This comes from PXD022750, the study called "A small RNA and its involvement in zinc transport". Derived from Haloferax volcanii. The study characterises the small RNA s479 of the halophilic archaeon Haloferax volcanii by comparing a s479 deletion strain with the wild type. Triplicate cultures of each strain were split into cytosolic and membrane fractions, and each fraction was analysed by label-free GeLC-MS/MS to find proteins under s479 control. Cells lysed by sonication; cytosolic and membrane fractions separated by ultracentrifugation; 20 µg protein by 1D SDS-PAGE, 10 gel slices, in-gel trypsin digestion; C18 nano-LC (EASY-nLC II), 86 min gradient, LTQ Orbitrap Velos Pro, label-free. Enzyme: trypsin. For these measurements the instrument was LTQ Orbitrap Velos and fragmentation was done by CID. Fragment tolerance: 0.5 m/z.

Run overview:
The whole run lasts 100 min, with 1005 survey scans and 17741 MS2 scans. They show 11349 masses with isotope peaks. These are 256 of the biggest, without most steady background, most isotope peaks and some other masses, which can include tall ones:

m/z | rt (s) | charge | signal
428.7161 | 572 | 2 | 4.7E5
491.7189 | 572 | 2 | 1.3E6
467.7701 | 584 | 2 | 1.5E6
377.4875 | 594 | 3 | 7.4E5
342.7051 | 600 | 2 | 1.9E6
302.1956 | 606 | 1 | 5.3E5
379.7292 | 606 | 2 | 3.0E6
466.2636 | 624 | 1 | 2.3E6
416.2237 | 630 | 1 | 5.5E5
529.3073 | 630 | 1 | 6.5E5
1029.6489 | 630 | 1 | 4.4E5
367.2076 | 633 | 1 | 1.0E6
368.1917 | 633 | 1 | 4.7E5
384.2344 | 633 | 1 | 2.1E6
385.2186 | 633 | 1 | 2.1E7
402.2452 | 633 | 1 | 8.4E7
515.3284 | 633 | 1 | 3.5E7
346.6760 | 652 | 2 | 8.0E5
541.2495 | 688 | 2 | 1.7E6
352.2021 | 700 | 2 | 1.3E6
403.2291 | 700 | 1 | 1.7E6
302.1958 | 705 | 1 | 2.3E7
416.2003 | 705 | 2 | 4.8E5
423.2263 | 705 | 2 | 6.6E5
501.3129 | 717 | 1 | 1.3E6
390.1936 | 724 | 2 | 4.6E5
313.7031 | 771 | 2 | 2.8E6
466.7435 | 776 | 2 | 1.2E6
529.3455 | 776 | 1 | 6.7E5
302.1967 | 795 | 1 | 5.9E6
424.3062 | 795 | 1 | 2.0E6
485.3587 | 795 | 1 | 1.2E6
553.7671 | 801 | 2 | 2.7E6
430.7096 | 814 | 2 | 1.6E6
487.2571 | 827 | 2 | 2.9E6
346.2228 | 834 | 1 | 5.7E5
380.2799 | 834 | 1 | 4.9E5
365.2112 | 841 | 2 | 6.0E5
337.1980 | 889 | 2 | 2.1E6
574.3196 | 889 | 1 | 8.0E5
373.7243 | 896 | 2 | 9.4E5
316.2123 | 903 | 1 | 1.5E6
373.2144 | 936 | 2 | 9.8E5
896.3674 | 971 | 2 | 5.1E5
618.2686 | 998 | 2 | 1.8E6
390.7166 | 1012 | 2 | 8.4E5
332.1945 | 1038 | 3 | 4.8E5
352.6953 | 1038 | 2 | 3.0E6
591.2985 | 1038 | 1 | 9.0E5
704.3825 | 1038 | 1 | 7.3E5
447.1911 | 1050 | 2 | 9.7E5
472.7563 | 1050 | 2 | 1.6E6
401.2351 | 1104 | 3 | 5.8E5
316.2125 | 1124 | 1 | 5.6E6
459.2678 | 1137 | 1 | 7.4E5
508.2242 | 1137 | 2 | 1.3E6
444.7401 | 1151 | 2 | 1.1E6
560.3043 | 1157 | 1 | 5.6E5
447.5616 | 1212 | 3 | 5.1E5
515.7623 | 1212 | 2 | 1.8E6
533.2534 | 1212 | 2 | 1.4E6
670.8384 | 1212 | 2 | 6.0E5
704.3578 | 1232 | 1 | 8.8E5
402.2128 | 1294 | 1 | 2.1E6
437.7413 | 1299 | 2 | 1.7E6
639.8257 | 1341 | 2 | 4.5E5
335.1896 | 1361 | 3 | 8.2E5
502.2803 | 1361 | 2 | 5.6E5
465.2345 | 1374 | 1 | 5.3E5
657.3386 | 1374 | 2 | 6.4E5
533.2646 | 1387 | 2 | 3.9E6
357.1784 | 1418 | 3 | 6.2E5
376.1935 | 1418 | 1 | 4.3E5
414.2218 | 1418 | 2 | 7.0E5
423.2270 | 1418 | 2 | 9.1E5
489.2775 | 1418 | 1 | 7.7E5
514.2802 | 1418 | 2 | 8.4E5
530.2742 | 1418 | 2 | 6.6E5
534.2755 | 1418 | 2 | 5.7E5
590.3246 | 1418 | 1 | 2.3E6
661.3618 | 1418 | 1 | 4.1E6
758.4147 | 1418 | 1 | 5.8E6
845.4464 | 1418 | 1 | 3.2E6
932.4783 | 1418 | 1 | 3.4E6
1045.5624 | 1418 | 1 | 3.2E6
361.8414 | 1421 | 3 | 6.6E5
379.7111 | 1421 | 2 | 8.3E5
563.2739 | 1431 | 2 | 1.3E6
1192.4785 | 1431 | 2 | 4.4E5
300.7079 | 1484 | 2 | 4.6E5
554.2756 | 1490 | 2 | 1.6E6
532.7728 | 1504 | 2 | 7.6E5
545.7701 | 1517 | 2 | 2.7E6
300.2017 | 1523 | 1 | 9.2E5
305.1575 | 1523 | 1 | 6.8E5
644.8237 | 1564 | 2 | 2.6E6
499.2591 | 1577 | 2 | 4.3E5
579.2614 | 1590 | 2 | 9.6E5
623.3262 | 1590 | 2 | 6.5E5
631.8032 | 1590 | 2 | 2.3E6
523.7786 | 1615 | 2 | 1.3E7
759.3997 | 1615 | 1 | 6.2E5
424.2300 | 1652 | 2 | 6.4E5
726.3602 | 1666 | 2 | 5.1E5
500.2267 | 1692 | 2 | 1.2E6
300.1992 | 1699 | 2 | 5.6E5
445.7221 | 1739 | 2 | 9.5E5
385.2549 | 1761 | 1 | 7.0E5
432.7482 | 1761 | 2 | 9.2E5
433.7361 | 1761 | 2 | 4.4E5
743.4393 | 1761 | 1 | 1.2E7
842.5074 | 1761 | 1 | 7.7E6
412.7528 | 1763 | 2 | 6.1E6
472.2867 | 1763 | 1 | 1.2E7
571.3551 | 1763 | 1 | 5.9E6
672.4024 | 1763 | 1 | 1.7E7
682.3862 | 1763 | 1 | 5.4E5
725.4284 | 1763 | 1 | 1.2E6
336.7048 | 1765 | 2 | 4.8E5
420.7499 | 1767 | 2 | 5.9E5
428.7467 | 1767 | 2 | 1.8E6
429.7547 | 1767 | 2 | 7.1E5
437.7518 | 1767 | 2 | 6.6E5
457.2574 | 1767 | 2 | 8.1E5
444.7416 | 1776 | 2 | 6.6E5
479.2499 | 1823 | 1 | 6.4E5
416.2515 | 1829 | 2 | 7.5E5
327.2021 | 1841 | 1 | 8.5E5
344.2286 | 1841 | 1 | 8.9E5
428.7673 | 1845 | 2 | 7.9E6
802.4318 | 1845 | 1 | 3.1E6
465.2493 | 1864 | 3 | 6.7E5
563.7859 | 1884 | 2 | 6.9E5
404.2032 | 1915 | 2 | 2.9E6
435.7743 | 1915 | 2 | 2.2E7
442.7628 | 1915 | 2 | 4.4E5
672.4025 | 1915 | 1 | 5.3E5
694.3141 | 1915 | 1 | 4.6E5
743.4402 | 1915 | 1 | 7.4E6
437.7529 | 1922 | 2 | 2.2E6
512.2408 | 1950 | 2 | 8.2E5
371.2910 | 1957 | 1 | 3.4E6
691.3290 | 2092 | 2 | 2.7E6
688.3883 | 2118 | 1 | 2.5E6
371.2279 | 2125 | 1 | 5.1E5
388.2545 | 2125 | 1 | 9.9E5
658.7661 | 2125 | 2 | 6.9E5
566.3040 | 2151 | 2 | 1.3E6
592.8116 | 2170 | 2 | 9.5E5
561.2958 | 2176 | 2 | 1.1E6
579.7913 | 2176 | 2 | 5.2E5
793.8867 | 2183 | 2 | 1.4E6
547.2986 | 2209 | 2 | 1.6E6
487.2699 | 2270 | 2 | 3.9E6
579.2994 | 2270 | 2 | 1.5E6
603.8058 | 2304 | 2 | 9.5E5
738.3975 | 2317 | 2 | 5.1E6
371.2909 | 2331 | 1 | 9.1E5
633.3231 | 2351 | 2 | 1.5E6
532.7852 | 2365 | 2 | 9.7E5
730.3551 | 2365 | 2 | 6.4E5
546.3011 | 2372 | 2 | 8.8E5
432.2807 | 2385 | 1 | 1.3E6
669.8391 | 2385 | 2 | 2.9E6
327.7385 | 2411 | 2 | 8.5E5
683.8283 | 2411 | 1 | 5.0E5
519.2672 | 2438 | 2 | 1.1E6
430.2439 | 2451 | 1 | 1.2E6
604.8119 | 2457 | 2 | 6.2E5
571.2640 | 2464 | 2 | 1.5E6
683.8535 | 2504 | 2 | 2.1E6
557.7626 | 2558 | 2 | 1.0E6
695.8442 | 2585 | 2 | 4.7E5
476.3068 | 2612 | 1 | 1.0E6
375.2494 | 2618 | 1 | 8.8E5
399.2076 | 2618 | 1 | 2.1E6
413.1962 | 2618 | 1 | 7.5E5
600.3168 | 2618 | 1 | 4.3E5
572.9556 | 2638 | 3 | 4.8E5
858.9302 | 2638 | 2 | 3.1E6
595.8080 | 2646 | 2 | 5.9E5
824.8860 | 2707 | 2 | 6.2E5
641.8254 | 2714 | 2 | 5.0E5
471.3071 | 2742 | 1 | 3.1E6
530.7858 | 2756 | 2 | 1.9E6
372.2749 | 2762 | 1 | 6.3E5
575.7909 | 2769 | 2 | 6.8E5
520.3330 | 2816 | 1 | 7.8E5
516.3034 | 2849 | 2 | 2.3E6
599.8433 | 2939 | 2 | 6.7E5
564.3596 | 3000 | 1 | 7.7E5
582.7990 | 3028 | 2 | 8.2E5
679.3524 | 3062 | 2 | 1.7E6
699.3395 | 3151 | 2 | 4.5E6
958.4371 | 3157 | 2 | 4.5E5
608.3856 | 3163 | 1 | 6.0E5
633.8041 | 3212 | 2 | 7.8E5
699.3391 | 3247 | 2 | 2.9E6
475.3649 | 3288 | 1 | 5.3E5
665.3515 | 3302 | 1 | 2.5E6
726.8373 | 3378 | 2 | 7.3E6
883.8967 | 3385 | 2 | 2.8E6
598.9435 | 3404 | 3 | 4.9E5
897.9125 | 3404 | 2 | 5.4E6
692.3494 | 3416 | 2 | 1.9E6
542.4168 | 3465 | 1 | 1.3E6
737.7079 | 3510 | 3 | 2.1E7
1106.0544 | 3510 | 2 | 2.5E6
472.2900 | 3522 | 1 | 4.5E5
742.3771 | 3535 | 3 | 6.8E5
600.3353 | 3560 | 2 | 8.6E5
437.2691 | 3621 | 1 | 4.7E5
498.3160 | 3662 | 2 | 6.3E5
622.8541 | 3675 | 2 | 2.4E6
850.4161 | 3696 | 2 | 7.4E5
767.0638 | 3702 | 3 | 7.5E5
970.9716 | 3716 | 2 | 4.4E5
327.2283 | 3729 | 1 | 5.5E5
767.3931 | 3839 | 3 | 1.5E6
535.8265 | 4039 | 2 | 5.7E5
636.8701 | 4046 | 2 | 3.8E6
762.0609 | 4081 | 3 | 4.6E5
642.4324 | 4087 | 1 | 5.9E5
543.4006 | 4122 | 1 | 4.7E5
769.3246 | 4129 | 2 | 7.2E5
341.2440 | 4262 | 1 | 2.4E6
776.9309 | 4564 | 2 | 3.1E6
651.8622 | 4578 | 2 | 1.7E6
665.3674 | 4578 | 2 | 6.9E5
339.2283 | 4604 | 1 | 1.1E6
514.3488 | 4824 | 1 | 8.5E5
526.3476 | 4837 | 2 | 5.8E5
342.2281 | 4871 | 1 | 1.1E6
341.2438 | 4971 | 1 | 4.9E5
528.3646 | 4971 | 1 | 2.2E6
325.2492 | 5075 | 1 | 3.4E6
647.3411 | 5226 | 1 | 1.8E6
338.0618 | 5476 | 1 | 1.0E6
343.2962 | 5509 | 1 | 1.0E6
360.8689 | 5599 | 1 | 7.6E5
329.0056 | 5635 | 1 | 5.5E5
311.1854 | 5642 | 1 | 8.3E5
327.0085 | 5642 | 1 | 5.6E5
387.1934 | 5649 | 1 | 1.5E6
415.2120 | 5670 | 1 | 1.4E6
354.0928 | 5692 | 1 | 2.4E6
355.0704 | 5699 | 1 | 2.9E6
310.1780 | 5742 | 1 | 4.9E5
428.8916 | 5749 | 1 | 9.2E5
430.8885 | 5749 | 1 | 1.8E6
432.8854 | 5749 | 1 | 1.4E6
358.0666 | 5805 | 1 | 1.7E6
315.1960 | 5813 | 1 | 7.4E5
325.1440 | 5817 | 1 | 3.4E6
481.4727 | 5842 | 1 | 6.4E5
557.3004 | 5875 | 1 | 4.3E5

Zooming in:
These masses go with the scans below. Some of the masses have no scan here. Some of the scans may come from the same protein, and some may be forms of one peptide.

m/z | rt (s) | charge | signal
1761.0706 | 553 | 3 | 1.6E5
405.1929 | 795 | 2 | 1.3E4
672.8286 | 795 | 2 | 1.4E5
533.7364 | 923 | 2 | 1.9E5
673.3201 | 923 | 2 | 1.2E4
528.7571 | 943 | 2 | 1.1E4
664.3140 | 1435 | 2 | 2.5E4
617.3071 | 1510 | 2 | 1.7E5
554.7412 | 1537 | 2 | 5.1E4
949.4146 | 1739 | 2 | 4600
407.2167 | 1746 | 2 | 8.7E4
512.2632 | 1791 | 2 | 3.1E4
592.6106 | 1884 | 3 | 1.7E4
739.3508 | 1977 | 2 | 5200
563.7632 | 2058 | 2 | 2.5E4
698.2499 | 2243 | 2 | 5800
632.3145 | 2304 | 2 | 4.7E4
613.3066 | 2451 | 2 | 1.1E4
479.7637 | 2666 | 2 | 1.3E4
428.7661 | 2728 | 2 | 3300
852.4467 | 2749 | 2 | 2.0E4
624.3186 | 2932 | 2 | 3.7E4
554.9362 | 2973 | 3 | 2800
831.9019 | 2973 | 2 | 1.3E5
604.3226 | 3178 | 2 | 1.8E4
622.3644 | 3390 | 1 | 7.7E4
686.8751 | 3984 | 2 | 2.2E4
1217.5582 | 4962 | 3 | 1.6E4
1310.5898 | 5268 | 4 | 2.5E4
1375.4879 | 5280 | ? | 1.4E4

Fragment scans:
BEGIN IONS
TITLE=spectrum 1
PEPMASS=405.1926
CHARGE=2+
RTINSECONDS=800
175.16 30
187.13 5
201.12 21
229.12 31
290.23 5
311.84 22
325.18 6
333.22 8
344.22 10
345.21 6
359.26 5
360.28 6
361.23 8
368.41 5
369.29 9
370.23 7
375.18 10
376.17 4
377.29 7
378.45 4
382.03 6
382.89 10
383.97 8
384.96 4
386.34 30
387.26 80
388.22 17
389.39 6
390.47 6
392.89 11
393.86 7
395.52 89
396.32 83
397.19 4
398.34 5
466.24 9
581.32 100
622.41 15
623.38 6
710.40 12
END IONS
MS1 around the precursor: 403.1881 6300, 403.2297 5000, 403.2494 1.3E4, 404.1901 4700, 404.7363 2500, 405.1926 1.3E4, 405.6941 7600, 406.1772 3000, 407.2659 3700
Fragment matches:
- y1, 175.16
- a2, 201.12
- b2, 229.12
- b3, 344.22
- y3-H2O, 377.29
- y4, 466.24
- y5, 581.32
- y6, 710.40
Sequence: VEDAGYR, probability 99%
Protein: Precorrin-4 C(11)-methyltransferase (cobM, A0A6C0UQY8)

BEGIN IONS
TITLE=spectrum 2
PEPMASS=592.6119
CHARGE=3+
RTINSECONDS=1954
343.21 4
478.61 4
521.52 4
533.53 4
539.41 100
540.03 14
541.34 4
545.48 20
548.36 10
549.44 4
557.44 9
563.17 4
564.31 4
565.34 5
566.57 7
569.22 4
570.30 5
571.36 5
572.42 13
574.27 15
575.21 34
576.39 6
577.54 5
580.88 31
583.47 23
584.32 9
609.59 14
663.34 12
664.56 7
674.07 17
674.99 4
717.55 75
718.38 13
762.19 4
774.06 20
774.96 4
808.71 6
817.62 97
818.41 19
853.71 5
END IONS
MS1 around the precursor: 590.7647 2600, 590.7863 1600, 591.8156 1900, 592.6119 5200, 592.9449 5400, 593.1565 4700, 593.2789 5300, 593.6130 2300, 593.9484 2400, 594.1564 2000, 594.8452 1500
Fragment matches:
- b4, 343.21
- b6-H2O, 541.34
- y15 3+, 545.48
- y5, 548.36
- y5 isotope, 549.44
- b11 2+, 557.44
- y10 2+, 580.88
- y11 2+, 609.59
- y6, 663.34
- y12 2+, 674.07
- y13 2+, 717.55
- y14 2+, 774.06
- y15 2+, 817.62
Sequence: AASLSEGNHFVDGDQTK, probability 99%
Protein: Uncharacterized protein (JK351_00115, A0A8T5C814)

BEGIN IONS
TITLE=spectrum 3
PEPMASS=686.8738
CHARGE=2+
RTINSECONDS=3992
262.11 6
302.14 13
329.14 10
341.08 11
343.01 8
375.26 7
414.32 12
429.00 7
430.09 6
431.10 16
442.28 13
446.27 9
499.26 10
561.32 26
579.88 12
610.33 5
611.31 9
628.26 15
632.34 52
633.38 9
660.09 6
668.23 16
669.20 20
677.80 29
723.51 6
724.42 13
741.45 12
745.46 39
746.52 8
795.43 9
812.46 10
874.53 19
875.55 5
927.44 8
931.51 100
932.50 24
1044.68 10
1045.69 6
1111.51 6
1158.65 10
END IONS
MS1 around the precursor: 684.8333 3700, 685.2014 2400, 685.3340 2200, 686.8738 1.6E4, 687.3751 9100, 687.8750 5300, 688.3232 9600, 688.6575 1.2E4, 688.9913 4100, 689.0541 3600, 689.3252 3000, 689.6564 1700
Fragment matches:
- y2, 262.11
- b3, 329.14
- y3, 375.26
- a4, 414.32
- b4, 442.28
- y4, 446.27
- b5, 499.26
- y5, 561.32
- y11 2+, 579.88
- b6-H2O, 610.33
- b6-NH3, 611.31
- b6, 628.26
- y6, 632.34
- y6 isotope, 633.38
- p-H2O 2+, 677.80
- b7-H2O, 723.51
- b7-NH3, 724.42
- b7, 741.45
- y7, 745.46
- y7 isotope, 746.52
- b8-NH3, 795.43
- b8, 812.46
- y8, 874.53
- y8 isotope, 875.55
- b9, 927.44
- y9, 931.51
- y9 isotope, 932.50
- y10, 1044.68
- y10 isotope, 1045.69
- b11, 1111.51
- y11, 1158.65
Sequence: LTNLGEIADALSR, probability 99%
Protein: Translation initiation factor IF-2 subunit beta (JK351_08195, A0A8T5CAQ3)

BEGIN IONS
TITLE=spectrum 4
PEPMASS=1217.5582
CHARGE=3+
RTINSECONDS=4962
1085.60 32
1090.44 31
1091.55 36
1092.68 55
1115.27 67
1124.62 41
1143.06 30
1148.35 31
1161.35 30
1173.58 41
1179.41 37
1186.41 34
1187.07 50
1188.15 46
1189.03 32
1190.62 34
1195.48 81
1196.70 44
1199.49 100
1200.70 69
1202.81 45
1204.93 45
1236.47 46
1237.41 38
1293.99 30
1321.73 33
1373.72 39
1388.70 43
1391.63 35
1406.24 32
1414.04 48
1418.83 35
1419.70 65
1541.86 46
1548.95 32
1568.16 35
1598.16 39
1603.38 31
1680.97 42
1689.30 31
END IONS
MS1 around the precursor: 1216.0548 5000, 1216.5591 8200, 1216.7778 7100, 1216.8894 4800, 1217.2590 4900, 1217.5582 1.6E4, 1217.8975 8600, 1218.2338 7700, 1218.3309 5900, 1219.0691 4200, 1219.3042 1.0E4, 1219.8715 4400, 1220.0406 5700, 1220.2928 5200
Fragment matches:
- b11, 1090.44
- y21 2+, 1124.62
- b12, 1161.35
- b26 2+, 1293.99
- b31 2+, 1568.16
Sequence: VASESSNGTWAALQTGADFTDM[Oxidation]GATTFDIDGDLIR at M+1, probability 55%; else anything else, probability 45%
Protein: Ribulose bisphosphate carboxylase (rbcL, A0A8T5D186), if the peptide is right

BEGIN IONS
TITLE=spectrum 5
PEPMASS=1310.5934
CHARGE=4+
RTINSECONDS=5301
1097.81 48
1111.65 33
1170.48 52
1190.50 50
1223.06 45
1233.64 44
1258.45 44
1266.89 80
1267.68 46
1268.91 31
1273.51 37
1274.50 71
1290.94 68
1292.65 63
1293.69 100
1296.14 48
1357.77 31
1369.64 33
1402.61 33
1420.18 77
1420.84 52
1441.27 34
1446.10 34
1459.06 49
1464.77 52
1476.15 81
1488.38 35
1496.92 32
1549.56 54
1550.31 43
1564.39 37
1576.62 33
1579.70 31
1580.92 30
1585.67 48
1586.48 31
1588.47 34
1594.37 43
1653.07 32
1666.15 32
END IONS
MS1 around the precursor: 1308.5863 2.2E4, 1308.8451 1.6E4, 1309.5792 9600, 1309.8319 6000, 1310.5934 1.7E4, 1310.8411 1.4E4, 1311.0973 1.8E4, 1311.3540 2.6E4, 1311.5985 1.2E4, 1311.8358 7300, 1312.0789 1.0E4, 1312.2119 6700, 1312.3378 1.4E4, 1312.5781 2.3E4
Fragment matches: none
Sequence: none found

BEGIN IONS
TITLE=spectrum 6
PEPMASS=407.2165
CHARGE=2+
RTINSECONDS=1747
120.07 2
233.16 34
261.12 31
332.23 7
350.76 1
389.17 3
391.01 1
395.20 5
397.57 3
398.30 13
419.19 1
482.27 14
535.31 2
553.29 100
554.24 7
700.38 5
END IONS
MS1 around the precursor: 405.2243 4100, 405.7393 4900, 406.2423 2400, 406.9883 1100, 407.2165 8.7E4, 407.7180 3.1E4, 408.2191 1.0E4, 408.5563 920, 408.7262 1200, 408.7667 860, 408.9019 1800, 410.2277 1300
Fragment matches:
- imm(F), 120.07
- a2, 233.16
- b2, 261.12
- b3, 332.23
- y3, 395.20
- p-H2O 2+, 398.30
- b4, 419.19
- y4, 482.27
- y5-H2O, 535.31
- y5, 553.29
- y5 isotope, 554.24
- y6, 700.38
Sequence: LFASGYR, probability 99%
Protein: DUF4013 family protein (HVO_2881, D4GXK2)

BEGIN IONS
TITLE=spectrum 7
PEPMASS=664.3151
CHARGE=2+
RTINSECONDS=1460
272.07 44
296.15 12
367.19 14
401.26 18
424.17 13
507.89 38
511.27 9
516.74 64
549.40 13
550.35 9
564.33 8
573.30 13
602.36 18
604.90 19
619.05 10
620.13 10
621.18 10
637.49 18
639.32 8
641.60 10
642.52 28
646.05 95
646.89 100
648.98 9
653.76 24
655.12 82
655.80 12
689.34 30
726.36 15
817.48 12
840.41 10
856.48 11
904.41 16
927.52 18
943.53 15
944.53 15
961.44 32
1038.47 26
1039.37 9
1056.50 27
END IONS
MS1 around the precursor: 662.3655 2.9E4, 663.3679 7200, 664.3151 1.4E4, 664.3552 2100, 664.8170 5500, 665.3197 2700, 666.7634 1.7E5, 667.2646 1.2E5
Fragment matches:
- y2, 272.07
- b3, 296.15
- b4, 367.19
- y3, 401.26
- b5, 424.17
- y10-H2O 2+, 507.89
- b6, 511.27
- y10 2+, 516.74
- y11 2+, 573.30
- y5, 602.36
- b7, 639.32
- p-H2O 2+, 655.12
- y6, 689.34
- b8, 726.36
- y7, 817.48
- b9, 840.41
- y8, 904.41
- b10, 927.52
- y9, 961.44
- b11-H2O, 1038.47
- b11-H2O isotope, 1039.37
- b11, 1056.50
Sequence: [Gln->pyro-Glu]-QAIAGSQSNSEPR, probability 99%
Protein: DUF4013 family protein (HVO_2881, D4GXK2)

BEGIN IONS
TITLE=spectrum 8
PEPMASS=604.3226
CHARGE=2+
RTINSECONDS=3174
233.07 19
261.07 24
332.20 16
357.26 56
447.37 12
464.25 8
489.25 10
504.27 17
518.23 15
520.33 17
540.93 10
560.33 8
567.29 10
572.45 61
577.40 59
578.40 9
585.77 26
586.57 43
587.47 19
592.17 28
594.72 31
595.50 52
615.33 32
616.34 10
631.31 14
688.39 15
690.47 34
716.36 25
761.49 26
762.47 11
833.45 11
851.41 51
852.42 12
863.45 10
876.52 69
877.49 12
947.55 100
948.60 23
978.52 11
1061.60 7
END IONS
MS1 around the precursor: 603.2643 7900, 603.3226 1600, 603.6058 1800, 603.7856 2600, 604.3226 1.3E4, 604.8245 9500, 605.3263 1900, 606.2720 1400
Fragment matches:
- a2, 233.07
- b2, 261.07
- b3, 332.20
- y3, 357.26
- b5, 518.23
- y4, 520.33
- y5-NH3, 560.33
- y5, 577.40
- y5 isotope, 578.40
- p-H2O 2+, 595.50
- b6, 631.31
- b7, 688.39
- y6, 690.47
- y7, 761.49
- y7 isotope, 762.47
- b8-H2O, 833.45
- b8, 851.41
- b8 isotope, 852.42
- y8, 876.52
- y8 isotope, 877.49
- y9, 947.55
- y9 isotope, 948.60
- b10, 1061.60
Sequence: M[Oxidation]LADALGYPLK, probability 99%
Protein: DUF4013 family protein (HVO_2881, D4GXK2)

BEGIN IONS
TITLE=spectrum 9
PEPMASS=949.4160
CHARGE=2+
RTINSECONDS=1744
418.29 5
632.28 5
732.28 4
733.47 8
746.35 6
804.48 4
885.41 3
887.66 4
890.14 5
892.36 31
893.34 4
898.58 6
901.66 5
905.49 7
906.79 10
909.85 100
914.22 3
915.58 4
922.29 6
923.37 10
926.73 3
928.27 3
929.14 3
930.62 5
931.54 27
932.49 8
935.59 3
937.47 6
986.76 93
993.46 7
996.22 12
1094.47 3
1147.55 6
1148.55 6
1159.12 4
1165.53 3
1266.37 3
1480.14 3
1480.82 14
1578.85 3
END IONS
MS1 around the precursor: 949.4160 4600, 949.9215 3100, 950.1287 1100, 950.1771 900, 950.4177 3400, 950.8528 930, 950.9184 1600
Fragment matches:
- y3, 418.29
- b7-H2O, 732.28
- y6, 733.47
- y7, 804.48
- y8, 905.49
- b9, 993.46
- b10, 1094.47
- b11-H2O, 1147.55
- b11, 1165.53
- b14, 1480.82
Sequence: [Acetyl]-STESTTTNETATDVDQR, probability 90%
Protein: ABC transporter permease (JK351_11670, A0A8T5CD06)

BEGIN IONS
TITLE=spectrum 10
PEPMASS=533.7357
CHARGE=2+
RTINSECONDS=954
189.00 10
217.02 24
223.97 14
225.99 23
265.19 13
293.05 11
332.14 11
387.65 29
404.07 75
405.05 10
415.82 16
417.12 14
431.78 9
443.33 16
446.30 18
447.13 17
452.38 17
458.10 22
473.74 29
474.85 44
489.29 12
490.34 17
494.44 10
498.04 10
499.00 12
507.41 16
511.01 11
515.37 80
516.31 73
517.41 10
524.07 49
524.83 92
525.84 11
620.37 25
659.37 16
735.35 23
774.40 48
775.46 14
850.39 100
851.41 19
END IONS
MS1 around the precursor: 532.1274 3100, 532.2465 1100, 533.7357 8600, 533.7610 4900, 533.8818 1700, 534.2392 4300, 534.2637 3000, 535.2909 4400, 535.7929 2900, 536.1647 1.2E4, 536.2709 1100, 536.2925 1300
Fragment matches:
- a2, 189.00
- b2, 217.02
- b3, 332.14
- y4, 446.30
- b4, 447.13
- y9 2+, 490.34
- p-H2O 2+, 524.83
- y6, 620.37
- y7, 735.35
- y8, 850.39
- y8 isotope, 851.41
Sequence: SEDDSSSLAR, probability 99%
Protein: Uncharacterized protein (FQA18_06415, A0A558GCD7)

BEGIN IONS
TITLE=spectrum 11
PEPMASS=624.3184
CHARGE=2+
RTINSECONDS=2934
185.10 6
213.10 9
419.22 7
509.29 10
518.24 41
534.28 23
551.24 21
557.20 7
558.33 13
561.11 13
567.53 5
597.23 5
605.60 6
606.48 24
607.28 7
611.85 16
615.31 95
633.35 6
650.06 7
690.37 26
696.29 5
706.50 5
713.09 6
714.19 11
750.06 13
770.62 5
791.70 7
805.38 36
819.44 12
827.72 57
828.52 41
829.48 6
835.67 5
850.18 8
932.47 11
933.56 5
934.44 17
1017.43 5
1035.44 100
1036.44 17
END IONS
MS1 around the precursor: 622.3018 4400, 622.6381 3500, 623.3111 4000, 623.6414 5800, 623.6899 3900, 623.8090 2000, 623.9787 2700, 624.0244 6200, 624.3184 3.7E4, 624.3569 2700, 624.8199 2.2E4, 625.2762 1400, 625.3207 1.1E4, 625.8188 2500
Fragment matches:
- a2, 185.10
- b2, 213.10
- y3, 419.22
- y9-H2O 2+, 509.29
- y9 2+, 518.24
- y4, 534.28
- b5, 558.33
- b6-H2O, 597.23
- y5, 633.35
- y6, 690.37
- b7-H2O, 696.29
- y7, 805.38
- a9, 932.47
- y8, 934.44
- y9-H2O, 1017.43
- y9, 1035.44
- y9 isotope, 1036.44
Sequence: LVTEDGVDMLR, probability 99%
Protein: Translation initiation factor IF-2 subunit beta (JK351_08195, A0A8T5CAQ3)

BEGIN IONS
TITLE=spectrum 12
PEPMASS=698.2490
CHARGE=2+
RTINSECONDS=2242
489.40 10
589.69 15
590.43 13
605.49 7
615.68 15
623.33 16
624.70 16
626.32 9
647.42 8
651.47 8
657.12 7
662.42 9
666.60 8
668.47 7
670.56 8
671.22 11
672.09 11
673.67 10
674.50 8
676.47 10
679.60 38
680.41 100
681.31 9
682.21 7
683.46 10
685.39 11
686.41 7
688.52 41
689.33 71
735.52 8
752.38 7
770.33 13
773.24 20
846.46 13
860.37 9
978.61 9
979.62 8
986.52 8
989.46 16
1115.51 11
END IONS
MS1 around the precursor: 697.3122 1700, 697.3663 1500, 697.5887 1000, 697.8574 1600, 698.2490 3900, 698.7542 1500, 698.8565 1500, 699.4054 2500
Fragment matches:
- y6-H2O, 605.49
- y6, 623.33
- b5, 626.32
- p-H2O 2+, 689.33
- y7-H2O, 752.38
- y7, 770.33
- b6, 773.24
- b7, 860.37
- y9-H2O, 986.52
- b8, 989.46
- y10-H2O, 1115.51
Sequence: DM[Oxidation]ESM[Oxidation]FSETGTE, probability 90%
Protein: DUF4013 family protein (HVO_2881, D4GXK2)

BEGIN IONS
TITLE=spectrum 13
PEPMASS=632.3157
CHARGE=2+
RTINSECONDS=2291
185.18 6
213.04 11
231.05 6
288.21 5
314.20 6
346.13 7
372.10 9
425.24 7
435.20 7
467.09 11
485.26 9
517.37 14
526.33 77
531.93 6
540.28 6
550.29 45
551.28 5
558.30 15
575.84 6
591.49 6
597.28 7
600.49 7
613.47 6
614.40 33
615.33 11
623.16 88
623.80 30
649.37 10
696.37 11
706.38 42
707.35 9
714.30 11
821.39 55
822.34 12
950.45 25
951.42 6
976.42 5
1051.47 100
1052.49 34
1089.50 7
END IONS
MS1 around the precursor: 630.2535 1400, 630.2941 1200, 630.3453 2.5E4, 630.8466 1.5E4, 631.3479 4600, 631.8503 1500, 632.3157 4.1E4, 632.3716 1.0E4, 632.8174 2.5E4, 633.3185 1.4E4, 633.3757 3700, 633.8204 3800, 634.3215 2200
Compared with scan 11, this peptide measures about 15.99 Da heavier. The peaks in common include that scan's b2 and b5. Shifted by that mass: scan 11's y3 to 435.20, y4 to 550.29, y5 to 649.37, y6 to 706.38, y7 to 821.39.
Fragment matches:
- a2, 185.18
- b2, 213.04
- y2, 288.21
- b3, 314.20
- b4-H2O, 425.24
- y3, 435.20
- y9-H2O 2+, 517.37
- y9 2+, 526.33
- b5-H2O, 540.28
- y4, 550.29
- y4 isotope, 551.28
- b5, 558.30
- y10 2+, 575.84
- b6-H2O, 597.28
- b6, 615.33
- p-H2O 2+, 623.16
- y5, 649.37
- b7-H2O, 696.37
- y6, 706.38
- y6 isotope, 707.35
- b7, 714.30
- y7, 821.39
- y7 isotope, 822.34
- y8, 950.45
- y8 isotope, 951.42
- b9, 976.42
- y9, 1051.47
- y9 isotope, 1052.49
- b10, 1089.50
Sequence: LVTEDGVDM[Oxidation]LR, probability 99%
Protein: Translation initiation factor IF-2 subunit beta (JK351_08195, A0A8T5CAQ3)

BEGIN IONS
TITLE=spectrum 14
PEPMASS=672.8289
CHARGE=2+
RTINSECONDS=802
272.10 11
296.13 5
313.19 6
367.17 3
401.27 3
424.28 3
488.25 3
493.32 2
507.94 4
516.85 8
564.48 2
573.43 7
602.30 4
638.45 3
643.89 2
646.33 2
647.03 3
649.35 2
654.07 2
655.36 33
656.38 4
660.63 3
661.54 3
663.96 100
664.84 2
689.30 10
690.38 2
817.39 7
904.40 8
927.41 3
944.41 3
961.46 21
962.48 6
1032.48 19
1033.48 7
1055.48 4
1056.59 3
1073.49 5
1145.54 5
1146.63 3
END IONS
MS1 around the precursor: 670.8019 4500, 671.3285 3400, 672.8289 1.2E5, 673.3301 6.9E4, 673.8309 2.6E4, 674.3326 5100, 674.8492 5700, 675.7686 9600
Compared with scan 7, this peptide measures about 17.03 Da heavier. Recurring here: that scan's y3, y5, y6, y7, y8, y9, y10 2+ and y11 2+. Moved by the same mass: scan 7's b3 to 313.19, b7 to 656.38, b11 to 1073.49.
Fragment matches:
- y2, 272.10
- b3-NH3, 296.13
- b3, 313.19
- b4-NH3, 367.17
- y3, 401.27
- b5-NH3, 424.28
- y4, 488.25
- y10 2+, 516.85
- y11 2+, 573.43
- y5, 602.30
- b7-H2O, 638.45
- b7, 656.38
- p-H2O 2+, 663.96
- y6, 689.30
- y6 isotope, 690.38
- y7, 817.39
- y8, 904.40
- b10-NH3, 927.41
- y9, 961.46
- y9 isotope, 962.48
- y10, 1032.48
- y10 isotope, 1033.48
- b11-H2O, 1055.48
- b11, 1073.49
- y11, 1145.54
- y11 isotope, 1146.63
Sequence: QAIAGSQSNSEPR, probability 99%
Protein: DUF4013 family protein (HVO_2881, D4GXK2)

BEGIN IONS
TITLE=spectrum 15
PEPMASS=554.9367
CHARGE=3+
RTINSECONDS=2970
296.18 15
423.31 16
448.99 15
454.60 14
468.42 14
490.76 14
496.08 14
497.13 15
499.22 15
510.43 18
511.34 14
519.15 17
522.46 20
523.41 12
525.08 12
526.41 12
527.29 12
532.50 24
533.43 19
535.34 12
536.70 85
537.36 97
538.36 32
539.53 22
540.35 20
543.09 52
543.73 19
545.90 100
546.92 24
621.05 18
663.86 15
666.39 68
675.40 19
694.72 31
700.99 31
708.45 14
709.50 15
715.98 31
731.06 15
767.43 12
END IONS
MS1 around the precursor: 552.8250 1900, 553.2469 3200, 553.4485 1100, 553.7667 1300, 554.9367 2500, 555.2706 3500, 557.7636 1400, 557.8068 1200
Fragment matches:
- b3-H2O, 296.18
- y3, 423.31
- y8 2+ or b9 2+, 448.99
- b10 2+, 499.22
- b5, 526.41
- b13 2+, 621.05
- y6, 666.39
- y13 2+, 675.40
- b14 2+, 694.72
- y7 or b8, 767.43
Sequence: LTVPDPSGETDGAFTR, probability 90%
Protein: Translation initiation factor IF-2 subunit beta (JK351_08195, A0A8T5CAQ3)

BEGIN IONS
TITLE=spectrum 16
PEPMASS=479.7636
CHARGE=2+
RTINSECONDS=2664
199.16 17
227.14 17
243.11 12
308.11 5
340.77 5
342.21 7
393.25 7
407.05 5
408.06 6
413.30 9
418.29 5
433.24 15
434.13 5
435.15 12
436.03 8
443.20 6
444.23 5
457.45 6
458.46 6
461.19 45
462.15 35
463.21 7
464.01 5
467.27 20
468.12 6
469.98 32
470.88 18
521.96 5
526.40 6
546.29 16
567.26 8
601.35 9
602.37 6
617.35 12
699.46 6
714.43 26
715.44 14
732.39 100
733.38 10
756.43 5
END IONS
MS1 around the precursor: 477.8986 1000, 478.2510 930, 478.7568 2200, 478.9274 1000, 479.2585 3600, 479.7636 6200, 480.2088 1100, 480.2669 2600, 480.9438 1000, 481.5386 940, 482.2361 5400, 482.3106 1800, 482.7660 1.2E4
Fragment matches:
- a2, 199.16
- b2, 227.14
- b3, 342.21
- b4, 413.30
- y3, 433.24
- y3 isotope, 434.13
- b5, 526.40
- y4, 546.29
- y5, 617.35
- y6-H2O, 714.43
- y6-H2O isotope, 715.44
- y6, 732.39
- y6 isotope, 733.38
- a7, 756.43
Sequence: LLDALEER, probability 99%
Protein: Transcription factor E (tfe, A0A558G7A0)

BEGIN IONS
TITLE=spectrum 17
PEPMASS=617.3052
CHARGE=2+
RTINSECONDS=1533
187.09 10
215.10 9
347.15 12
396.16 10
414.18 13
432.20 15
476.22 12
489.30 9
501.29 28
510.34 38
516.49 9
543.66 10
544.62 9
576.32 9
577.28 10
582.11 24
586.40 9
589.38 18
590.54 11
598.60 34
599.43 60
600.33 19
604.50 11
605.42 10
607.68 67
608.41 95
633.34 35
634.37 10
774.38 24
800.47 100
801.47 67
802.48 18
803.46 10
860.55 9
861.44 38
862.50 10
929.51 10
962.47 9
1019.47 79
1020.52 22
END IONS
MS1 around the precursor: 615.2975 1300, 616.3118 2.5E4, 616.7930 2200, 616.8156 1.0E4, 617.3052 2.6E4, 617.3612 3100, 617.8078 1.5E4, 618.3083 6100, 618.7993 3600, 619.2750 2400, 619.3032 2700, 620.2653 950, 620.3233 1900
Fragment matches:
- a2, 187.09
- b2, 215.10
- y3, 347.15
- a5, 432.20
- y4, 476.22
- a6, 489.30
- y10-H2O 2+, 501.29
- y10 2+, 510.34
- y5, 589.38
- p-H2O 2+, 608.41
- y7, 774.38
- y8, 861.44
- y8 isotope, 862.50
- y9, 962.47
- y10, 1019.47
- y10 isotope, 1020.52
Sequence: TLGTSGQLEGDR, probability 99%
Protein: Translation initiation factor IF-2 subunit beta (JK351_08195, A0A8T5CAQ3)

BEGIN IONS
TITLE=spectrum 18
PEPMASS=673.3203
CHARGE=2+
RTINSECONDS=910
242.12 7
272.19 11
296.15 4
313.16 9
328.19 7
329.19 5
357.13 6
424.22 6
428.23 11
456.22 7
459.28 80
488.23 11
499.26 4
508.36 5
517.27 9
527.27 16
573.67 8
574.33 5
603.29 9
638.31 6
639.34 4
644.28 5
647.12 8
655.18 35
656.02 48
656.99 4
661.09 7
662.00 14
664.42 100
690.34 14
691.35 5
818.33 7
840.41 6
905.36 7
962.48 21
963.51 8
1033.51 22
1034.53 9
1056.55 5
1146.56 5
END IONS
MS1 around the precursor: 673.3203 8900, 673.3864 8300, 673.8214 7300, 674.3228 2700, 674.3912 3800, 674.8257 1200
Compared with scan 14, this peptide measures about 0.98 Da heavier. Shared peaks include that scan's b3, y2, y4, y10 2+ and y11 2+.
Fragment matches:
- y2, 272.19
- b3-NH3, 296.15
- b3, 313.16
- b5-NH3, 424.22
- y4, 488.23
- y10-H2O 2+, 508.36
- y10 2+, 517.27
- y11 2+, 573.67
- y5, 603.29
- b7-H2O, 638.31
- p-H2O 2+, 664.42
- y6, 690.34
- y6 isotope, 691.35
- y7, 818.33
- b9-H2O, 840.41
- y8, 905.36
- y9, 962.48
- y9 isotope, 963.51
- y10, 1033.51
- y10 isotope, 1034.53
- b11-H2O, 1056.55
- y11, 1146.56
Sequence: QAIAGSQSN[Deamidated]SEPR, probability 98%
Protein: DUF4013 family protein (HVO_2881, D4GXK2)

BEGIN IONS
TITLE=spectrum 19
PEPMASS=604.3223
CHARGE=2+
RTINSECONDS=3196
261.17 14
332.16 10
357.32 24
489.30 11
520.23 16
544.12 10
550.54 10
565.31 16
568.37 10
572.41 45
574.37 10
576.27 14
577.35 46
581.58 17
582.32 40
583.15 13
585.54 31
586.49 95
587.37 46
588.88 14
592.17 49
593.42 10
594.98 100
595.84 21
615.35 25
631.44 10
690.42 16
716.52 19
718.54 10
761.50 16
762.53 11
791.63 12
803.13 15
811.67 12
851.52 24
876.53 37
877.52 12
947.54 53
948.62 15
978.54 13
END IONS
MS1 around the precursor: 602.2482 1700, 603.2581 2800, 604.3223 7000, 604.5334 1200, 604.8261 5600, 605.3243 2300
The same precursor as scan 8 and at about the same time. The peaks in common include scan 8's b8, y3, y4, y5, y6, y7, y8 and y9.
Fragment matches:
- b2, 261.17
- b3, 332.16
- y3, 357.32
- y4, 520.23
- y5, 577.35
- p-H2O 2+, 594.98
- b6, 631.44
- y6, 690.42
- y7, 761.50
- b8, 851.52
- y8, 876.53
- y8 isotope, 877.52
- y9, 947.54
- y9 isotope, 948.62
Sequence: M[Oxidation]LADALGYPLK, probability 99%
Protein: DUF4013 family protein (HVO_2881, D4GXK2)

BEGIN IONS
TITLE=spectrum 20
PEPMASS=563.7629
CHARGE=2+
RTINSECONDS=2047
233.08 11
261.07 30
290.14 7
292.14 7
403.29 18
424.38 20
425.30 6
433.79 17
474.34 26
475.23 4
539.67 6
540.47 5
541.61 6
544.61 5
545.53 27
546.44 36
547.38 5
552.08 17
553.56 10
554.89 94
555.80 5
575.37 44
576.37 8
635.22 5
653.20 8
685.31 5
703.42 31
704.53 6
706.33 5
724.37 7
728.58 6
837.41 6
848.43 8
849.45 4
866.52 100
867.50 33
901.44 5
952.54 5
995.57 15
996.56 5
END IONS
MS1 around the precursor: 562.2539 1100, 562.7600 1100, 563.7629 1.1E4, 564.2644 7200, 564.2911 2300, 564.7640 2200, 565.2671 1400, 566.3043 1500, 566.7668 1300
Fragment matches:
- a2, 233.08
- b2, 261.07
- y2, 290.14
- y3, 403.29
- b3, 424.38
- b3 isotope, 425.30
- y7 2+, 433.79
- y4, 474.34
- y4 isotope, 475.23
- b4, 552.08
- p-H2O 2+, 554.89
- y5, 575.37
- y5 isotope, 576.37
- b5-H2O, 635.22
- b5, 653.20
- y6, 703.42
- y6 isotope, 704.53
- b6-H2O, 706.33
- b6, 724.37
- b7, 837.41
- y7-H2O, 848.43
- y7, 866.52
- y7 isotope, 867.50
- b8, 952.54
- y8, 995.57
- y8 isotope, 996.56
Sequence: MEYQTALDR, probability 99%
Protein: Translation initiation factor IF-2 subunit beta (JK351_08195, A0A8T5CAQ3)

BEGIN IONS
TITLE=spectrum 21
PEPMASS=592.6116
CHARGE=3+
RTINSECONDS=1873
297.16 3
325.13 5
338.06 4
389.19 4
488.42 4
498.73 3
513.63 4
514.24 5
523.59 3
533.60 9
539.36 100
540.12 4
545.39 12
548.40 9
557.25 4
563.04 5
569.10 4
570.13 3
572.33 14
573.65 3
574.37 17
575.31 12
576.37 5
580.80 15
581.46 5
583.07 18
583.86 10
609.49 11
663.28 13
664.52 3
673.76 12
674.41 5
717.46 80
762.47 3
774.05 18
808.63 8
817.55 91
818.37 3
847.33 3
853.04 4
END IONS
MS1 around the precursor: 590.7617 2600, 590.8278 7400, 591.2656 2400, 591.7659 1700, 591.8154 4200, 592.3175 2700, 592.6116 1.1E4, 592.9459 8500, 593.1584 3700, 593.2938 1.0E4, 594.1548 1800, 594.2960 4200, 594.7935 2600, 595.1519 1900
Same precursor as scan 2. Shared peaks include that scan's y6, y10 2+, y11 2+, y12 2+, y13 2+, y14 2+, y15 2+ and y15 3+.
Fragment matches:
- b4-H2O, 325.13
- y15-H2O 3+, 539.36
- y15 3+, 545.39
- y5 or b11-H2O 2+, 548.40
- b11 2+, 557.25
- y10 2+, 580.80
- y11 2+, 609.49
- y6, 663.28
- y12 2+, 673.76
- y13 2+, 717.46
- y7, 762.47
- y14 2+, 774.05
- y15 2+, 817.55
- y16 2+, 853.04
Sequence: AASLSEGNHFVDGDQTK, probability 99%
Protein: Uncharacterized protein (JK351_00115, A0A8T5C814)

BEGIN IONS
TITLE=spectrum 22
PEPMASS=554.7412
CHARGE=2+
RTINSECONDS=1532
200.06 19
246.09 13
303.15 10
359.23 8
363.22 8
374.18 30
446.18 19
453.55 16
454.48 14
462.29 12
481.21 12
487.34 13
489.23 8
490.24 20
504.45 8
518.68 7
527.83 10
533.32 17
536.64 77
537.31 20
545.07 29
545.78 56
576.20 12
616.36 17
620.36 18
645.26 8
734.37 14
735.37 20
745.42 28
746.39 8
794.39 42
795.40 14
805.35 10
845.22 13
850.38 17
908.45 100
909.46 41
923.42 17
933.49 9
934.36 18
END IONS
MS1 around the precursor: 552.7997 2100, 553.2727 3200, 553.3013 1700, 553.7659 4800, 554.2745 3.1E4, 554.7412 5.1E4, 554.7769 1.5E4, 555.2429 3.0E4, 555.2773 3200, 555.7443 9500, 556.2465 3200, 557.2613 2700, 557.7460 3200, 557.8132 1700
Compared with scan 10, this peptide measures about 42.01 Da heavier. The peaks in common include scan 10's y4, y6, y7, y8 and y9 2+. Moved by the same mass: scan 10's b3 to 374.18, b4 to 489.23.
Fragment matches:
- y2, 246.09
- y3, 359.23
- b3, 374.18
- y4, 446.18
- b4, 489.23
- y9 2+, 490.24
- y5, 533.32
- p-H2O 2+, 545.78
- b5, 576.20
- y6, 620.36
- b6-H2O, 645.26
- y7, 735.37
- b8-H2O, 845.22
- y8, 850.38
- b9, 934.36
Sequence: [Acetyl]-SEDDSSSLAR, probability 99%
Protein: Uncharacterized protein (FQA18_06415, A0A558GCD7)

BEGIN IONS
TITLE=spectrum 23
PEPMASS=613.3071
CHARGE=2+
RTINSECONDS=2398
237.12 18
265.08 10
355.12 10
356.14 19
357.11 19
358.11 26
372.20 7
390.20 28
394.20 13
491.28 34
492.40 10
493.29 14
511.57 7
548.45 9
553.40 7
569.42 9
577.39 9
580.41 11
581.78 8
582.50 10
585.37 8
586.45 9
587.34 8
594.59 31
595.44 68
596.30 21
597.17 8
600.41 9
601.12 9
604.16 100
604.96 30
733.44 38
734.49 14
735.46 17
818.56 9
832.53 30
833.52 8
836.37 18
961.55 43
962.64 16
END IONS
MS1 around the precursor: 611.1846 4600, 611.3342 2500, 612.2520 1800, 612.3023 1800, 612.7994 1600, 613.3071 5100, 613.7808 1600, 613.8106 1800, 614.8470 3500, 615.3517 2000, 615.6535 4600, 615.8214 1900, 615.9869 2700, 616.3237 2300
Fragment matches:
- a2, 237.12
- b2, 265.08
- y4-H2O, 372.20
- y4, 390.20
- b3, 394.20
- y5, 491.28
- y5 isotope, 492.40
- b4, 493.29
- p-H2O 2+, 604.16
- y7, 733.44
- y7 isotope, 734.49
- b6, 735.46
- y8, 832.53
- y8 isotope, 833.52
- b7, 836.37
- y9, 961.55
- y9 isotope, 962.64
Sequence: TYEVEITGTGR, probability 99%
Protein: Translation initiation factor IF-2 subunit beta (JK351_08195, A0A8T5CAQ3)

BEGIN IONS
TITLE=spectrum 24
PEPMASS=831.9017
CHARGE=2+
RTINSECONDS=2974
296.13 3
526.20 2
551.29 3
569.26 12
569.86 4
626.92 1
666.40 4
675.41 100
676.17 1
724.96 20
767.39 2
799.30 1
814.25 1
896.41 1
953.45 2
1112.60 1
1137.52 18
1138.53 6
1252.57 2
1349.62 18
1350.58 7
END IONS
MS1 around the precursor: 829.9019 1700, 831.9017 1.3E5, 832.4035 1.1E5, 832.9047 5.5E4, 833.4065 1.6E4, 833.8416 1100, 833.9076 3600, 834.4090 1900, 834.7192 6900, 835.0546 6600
Same neutral mass as scan 15, in a different charge state and at about the same time. Shared peaks include scan 15's b5, y6 and y13 2+.
Fragment matches:
- b3-H2O, 296.13
- b5, 526.20
- y5, 551.29
- y11 2+, 569.26
- y6, 666.40
- y13 2+, 675.41
- y14 2+, 724.96
- y9, 953.45
- b11, 1112.60
- y11, 1137.52
- y11 isotope, 1138.53
- y12, 1252.57
- y13, 1349.62
- y13 isotope, 1350.58
Sequence: LTVPDPSGETDGAFTR, probability 99%
Protein: Translation initiation factor IF-2 subunit beta (JK351_08195, A0A8T5CAQ3)

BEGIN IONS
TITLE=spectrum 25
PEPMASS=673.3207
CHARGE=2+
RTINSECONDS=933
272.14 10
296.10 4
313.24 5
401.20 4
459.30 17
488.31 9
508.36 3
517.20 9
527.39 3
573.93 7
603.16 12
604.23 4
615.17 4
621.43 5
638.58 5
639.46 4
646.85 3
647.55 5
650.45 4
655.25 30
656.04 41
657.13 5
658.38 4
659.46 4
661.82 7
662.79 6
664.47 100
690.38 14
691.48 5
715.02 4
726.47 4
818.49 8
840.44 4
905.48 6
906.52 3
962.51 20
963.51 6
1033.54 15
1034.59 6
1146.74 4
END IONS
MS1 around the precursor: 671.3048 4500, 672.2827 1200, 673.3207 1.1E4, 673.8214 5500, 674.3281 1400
The same precursor as scan 18 and at about the same time. Recurring here: that scan's y6, y7, y8, y9, y10, y10 2+, y11 and y11 2+.
Fragment matches:
- y2, 272.14
- b3-NH3, 296.10
- b3, 313.24
- y3, 401.20
- y4, 488.31
- y10 2+, 517.20
- y11 2+, 573.93
- y5, 603.16
- y5 isotope, 604.23
- p-H2O 2+, 664.47
- y6, 690.38
- y6 isotope, 691.48
- b8-NH3, 726.47
- y7, 818.49
- b9-H2O, 840.44
- y8, 905.48
- y8 isotope, 906.52
- y9, 962.51
- y9 isotope, 963.51
- y10, 1033.54
- y10 isotope, 1034.59
- y11, 1146.74
Sequence: QAIAGSQSN[Deamidated]SEPR, probability 98%
Protein: DUF4013 family protein (HVO_2881, D4GXK2)

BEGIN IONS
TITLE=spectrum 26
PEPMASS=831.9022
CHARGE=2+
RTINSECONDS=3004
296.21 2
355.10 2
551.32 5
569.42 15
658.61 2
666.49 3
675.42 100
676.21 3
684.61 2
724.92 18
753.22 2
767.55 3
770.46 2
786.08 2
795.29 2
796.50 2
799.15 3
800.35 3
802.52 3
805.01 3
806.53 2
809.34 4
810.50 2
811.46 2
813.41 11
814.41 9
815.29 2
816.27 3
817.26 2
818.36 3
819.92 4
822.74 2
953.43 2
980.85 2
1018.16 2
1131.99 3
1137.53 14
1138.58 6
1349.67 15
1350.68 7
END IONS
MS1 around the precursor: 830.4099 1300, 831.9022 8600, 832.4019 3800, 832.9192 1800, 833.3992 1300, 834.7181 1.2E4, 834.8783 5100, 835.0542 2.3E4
Same precursor as scan 24. Shared peaks include scan 24's y5, y6, y11, y11 2+, y13, y13 2+ and y14 2+.
Fragment matches:
- b3-H2O, 296.21
- y5, 551.32
- y11 2+, 569.42
- y6, 666.49
- y13 2+, 675.42
- y14 2+, 724.92
- y11, 1137.53
- y11 isotope, 1138.58
- y13, 1349.67
- y13 isotope, 1350.68
Sequence: LTVPDPSGETDGAFTR, probability 90%
Protein: Translation initiation factor IF-2 subunit beta (JK351_08195, A0A8T5CAQ3)

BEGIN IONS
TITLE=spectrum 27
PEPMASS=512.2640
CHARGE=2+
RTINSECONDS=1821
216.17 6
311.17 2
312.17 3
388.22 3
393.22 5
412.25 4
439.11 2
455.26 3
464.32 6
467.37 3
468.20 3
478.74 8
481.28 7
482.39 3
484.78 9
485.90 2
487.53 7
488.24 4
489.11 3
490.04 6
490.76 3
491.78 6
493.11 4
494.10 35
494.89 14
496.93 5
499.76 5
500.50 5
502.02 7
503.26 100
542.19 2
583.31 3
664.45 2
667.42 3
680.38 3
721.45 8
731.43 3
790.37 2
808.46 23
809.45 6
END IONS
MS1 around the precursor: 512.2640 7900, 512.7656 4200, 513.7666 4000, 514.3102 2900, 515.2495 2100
Fragment matches:
- b2, 216.17
- y3, 393.22
- y9 2+, 455.26
- y4, 464.32
- p-H2O 2+, 503.26
- y6, 664.45
- y7, 721.45
- y8-H2O, 790.37
- y8, 808.46
- y8 isotope, 809.45
Sequence: NTSGSLAFAR, probability 99%
Protein: Translation initiation factor IF-2 subunit beta (JK351_08195, A0A8T5CAQ3)

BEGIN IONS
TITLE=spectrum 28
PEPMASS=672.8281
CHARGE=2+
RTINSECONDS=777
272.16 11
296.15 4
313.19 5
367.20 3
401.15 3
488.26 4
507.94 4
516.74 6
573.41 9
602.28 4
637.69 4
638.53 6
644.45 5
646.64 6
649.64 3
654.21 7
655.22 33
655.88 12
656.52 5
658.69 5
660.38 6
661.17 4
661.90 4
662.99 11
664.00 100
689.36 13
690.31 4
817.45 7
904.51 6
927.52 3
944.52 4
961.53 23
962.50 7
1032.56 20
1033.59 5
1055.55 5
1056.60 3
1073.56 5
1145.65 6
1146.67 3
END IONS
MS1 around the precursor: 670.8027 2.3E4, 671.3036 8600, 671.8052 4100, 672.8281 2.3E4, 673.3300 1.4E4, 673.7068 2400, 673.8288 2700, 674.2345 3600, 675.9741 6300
Same precursor as scan 14 and at about the same time. The peaks in common include that scan's y5, y6, y7, y8, y9, y10, y11 and y11 2+.
Fragment matches:
- y2, 272.16
- b3-NH3, 296.15
- b3, 313.19
- b4-NH3, 367.20
- y3, 401.15
- y4, 488.26
- y11 2+, 573.41
- y5, 602.28
- b7-H2O, 638.53
- b7, 656.52
- p-H2O 2+, 664.00
- y6, 689.36
- y6 isotope, 690.31
- y7, 817.45
- y8, 904.51
- b10-NH3, 927.52
- y9, 961.53
- y9 isotope, 962.50
- y10, 1032.56
- y10 isotope, 1033.59
- b11-H2O, 1055.55
- b11, 1073.56
- y11, 1145.65
- y11 isotope, 1146.67
Sequence: QAIAGSQSNSEPR, probability 99%
Protein: DUF4013 family protein (HVO_2881, D4GXK2)

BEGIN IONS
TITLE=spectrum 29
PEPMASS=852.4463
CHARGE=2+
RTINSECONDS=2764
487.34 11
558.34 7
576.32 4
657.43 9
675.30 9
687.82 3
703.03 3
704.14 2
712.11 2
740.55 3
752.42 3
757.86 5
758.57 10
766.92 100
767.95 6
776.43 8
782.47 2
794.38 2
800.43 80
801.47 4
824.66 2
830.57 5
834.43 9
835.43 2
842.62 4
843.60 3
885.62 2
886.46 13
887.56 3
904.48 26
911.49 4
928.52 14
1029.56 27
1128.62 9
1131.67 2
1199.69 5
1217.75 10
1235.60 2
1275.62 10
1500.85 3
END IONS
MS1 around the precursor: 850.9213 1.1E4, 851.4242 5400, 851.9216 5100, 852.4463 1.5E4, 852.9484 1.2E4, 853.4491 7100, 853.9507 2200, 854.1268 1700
Fragment matches:
- y5, 487.34
- b5-H2O, 558.34
- b5, 576.32
- b6-H2O, 657.43
- b6, 675.30
- y13 2+, 687.82
- y14 2+, 752.42
- b7-H2O, 758.57
- b7, 776.43
- y8-H2O, 782.47
- y8, 800.43
- y8 isotope, 801.47
- b8-H2O, 886.46
- b8, 904.48
- y9-NH3, 911.49
- y9, 928.52
- y10, 1029.56
- y11, 1128.62
- b11-H2O, 1199.69
- b11, 1217.75
- y12, 1275.62
- b14, 1500.85
Sequence: TVEVFVTQPSEPVSGK, probability 99%
Protein: Uncharacterized protein (JK351_00115, A0A8T5C814)

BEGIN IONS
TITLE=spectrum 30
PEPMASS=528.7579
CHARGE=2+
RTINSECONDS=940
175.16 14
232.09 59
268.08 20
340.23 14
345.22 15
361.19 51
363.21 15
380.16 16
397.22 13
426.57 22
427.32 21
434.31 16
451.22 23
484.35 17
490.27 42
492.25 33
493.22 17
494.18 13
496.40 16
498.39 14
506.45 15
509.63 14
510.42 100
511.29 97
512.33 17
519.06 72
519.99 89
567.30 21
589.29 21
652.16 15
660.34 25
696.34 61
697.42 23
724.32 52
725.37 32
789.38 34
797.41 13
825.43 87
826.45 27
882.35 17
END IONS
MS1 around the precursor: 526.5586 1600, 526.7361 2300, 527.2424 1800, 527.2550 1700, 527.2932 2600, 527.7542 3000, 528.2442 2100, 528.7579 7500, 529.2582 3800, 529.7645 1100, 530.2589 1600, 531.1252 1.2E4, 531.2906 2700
Fragment matches:
- y1, 175.16
- y2, 232.09
- b2, 268.08
- y3, 361.19
- b3-NH3, 380.16
- b3, 397.22
- b4-NH3, 451.22
- y4, 490.27
- p-H2O 2+, 519.99
- b5, 567.30
- y5, 589.29
- y6, 660.34
- b6, 696.34
- b6 isotope, 697.42
- y7, 789.38
- a7, 797.41
- b7, 825.43
- b7 isotope, 826.45
- b8, 882.35
Sequence: [Gln->pyro-Glu]-QREAVEEGR, probability 99%
Protein: Translation initiation factor IF-2 subunit beta (JK351_08195, A0A8T5CAQ3)

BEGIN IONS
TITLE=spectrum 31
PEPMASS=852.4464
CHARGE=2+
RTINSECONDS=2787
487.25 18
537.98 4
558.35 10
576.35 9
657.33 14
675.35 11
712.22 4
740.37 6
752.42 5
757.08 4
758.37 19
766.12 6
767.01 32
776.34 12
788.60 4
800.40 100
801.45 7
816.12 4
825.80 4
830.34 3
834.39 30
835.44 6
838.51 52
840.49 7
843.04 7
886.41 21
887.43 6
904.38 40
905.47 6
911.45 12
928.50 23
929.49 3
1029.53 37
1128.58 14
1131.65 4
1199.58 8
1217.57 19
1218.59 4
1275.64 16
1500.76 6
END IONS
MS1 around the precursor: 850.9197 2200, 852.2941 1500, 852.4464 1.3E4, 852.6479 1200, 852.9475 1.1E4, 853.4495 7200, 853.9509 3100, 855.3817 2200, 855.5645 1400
Same precursor as scan 29 and at about the same time. Shared peaks include that scan's b14, y5, y8, y9, y10, y11, y12 and y14 2+.
Fragment matches:
- y5, 487.25
- b5-H2O, 558.35
- b5, 576.35
- b6-H2O, 657.33
- b6, 675.35
- y14 2+, 752.42
- b7-H2O, 758.37
- b7, 776.34
- y8, 800.40
- y8 isotope, 801.45
- b8-H2O, 886.41
- b8, 904.38
- b8 isotope, 905.47
- y9-NH3, 911.45
- y9, 928.50
- y9 isotope, 929.49
- y10, 1029.53
- y11, 1128.58
- b11-H2O, 1199.58
- b11, 1217.57
- b11 isotope, 1218.59
- y12, 1275.64
- b14, 1500.76
Sequence: TVEVFVTQPSEPVSGK, probability 99%
Protein: Uncharacterized protein (JK351_00115, A0A8T5C814)

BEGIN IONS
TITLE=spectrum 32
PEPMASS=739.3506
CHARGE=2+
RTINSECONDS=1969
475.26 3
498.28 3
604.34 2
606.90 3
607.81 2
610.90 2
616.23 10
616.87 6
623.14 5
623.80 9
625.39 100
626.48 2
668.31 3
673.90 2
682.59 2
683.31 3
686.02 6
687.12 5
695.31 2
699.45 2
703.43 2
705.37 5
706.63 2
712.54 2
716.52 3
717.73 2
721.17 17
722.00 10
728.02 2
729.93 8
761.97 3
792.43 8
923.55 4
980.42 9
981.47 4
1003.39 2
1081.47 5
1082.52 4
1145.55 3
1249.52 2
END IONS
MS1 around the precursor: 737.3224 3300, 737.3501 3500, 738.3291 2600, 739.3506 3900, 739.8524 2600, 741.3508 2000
Fragment matches:
- y5, 475.26
- b5, 498.28
- y6, 604.34
- y13-H2O 2+, 616.23
- y13 2+, 625.39
- b7-H2O, 668.31
- y7, 705.37
- y8, 792.43
- y9, 923.55
- y10, 980.42
- y10 isotope, 981.47
- b10, 1003.39
- y11, 1081.47
- y11 isotope, 1082.52
- b12, 1145.55
- y13, 1249.52
Sequence: IDPATGMSTEAAASR, probability 99%
Protein: Ribulose bisphosphate carboxylase (rbcL, A0A8T5D186)

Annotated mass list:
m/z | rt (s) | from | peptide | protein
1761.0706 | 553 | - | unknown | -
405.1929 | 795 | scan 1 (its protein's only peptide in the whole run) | VEDAGYR | cobM (rests on one peptide)
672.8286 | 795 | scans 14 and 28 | QAIAGSQSNSEPR | DUF4013 family protein (D4GXK2)
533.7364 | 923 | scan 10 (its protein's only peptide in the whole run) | SEDDSSSLAR | Uncharacterized protein (A0A558GCD7) (rests on one peptide)
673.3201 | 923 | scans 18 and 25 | QAIAGSQSN[Deamidated]SEPR | DUF4013 family protein (D4GXK2)
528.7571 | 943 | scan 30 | [Gln->pyro-Glu]-QREAVEEGR | Translation initiation factor IF-2 subunit beta (A0A8T5CAQ3)
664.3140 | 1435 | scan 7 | [Gln->pyro-Glu]-QAIAGSQSNSEPR | DUF4013 family protein (D4GXK2)
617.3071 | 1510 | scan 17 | TLGTSGQLEGDR | Translation initiation factor IF-2 subunit beta (A0A8T5CAQ3)
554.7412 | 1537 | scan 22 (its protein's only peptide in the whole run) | [Acetyl]-SEDDSSSLAR | Uncharacterized protein (A0A558GCD7) (rests on one peptide)
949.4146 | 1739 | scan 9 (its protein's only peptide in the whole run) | [Acetyl]-STESTTTNETATDVDQR | ABC transporter permease (A0A8T5CD06) (rests on one peptide)
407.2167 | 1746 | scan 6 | LFASGYR | DUF4013 family protein (D4GXK2)
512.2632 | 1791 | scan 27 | NTSGSLAFAR | Translation initiation factor IF-2 subunit beta (A0A8T5CAQ3)
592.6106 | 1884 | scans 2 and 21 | AASLSEGNHFVDGDQTK | Uncharacterized protein (A0A8T5C814)
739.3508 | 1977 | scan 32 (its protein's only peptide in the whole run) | IDPATGMSTEAAASR | rbcL (rests on one peptide)
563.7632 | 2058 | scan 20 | MEYQTALDR | Translation initiation factor IF-2 subunit beta (A0A8T5CAQ3)
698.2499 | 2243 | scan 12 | DM[Oxidation]ESM[Oxidation]FSETGTE | DUF4013 family protein (D4GXK2)
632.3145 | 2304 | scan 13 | LVTEDGVDM[Oxidation]LR | Translation initiation factor IF-2 subunit beta (A0A8T5CAQ3)
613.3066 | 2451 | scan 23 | TYEVEITGTGR | Translation initiation factor IF-2 subunit beta (A0A8T5CAQ3)
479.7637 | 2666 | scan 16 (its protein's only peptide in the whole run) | LLDALEER | tfe (rests on one peptide)
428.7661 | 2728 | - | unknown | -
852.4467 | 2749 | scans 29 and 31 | TVEVFVTQPSEPVSGK | Uncharacterized protein (A0A8T5C814)
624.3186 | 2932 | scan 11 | LVTEDGVDMLR | Translation initiation factor IF-2 subunit beta (A0A8T5CAQ3)
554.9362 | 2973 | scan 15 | LTVPDPSGETDGAFTR | Translation initiation factor IF-2 subunit beta (A0A8T5CAQ3)
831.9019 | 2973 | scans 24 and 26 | LTVPDPSGETDGAFTR | Translation initiation factor IF-2 subunit beta (A0A8T5CAQ3)
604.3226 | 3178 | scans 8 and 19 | M[Oxidation]LADALGYPLK | DUF4013 family protein (D4GXK2)
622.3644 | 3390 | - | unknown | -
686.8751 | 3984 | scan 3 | LTNLGEIADALSR | Translation initiation factor IF-2 subunit beta (A0A8T5CAQ3)
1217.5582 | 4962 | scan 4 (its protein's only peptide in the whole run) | VASESSNGTWAALQTGADFTDM[Oxidation]GATTFDIDGDLIR at M+1 (uncertain) | rbcL, if the peptide is right (rests on one peptide)
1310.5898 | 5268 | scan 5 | unknown | -
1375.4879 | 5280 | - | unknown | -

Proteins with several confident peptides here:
- Scans 2, 21, 29 and 31: 2 peptides of Uncharacterized protein (JK351_00115, A0A8T5C814). These scans cover residues 54-86 of its 193 residues.
- Scans 3, 11, 13, 15, 17, 20, 23, 24, 26, 27 and 30: 8 peptides of Translation initiation factor IF-2 subunit beta (JK351_08195, A0A8T5CAQ3). These scans cover residues 1-9, 24-52, 64-75, 111-121, 142-161 and 191-200 of its 202 residues.
- Scans 6, 7, 8, 12, 14, 18, 19, 25 and 28: 4 peptides of DUF4013 family protein (HVO_2881, D4GXK2). These scans cover residues 1-11 and 224-255 of its 255 residues.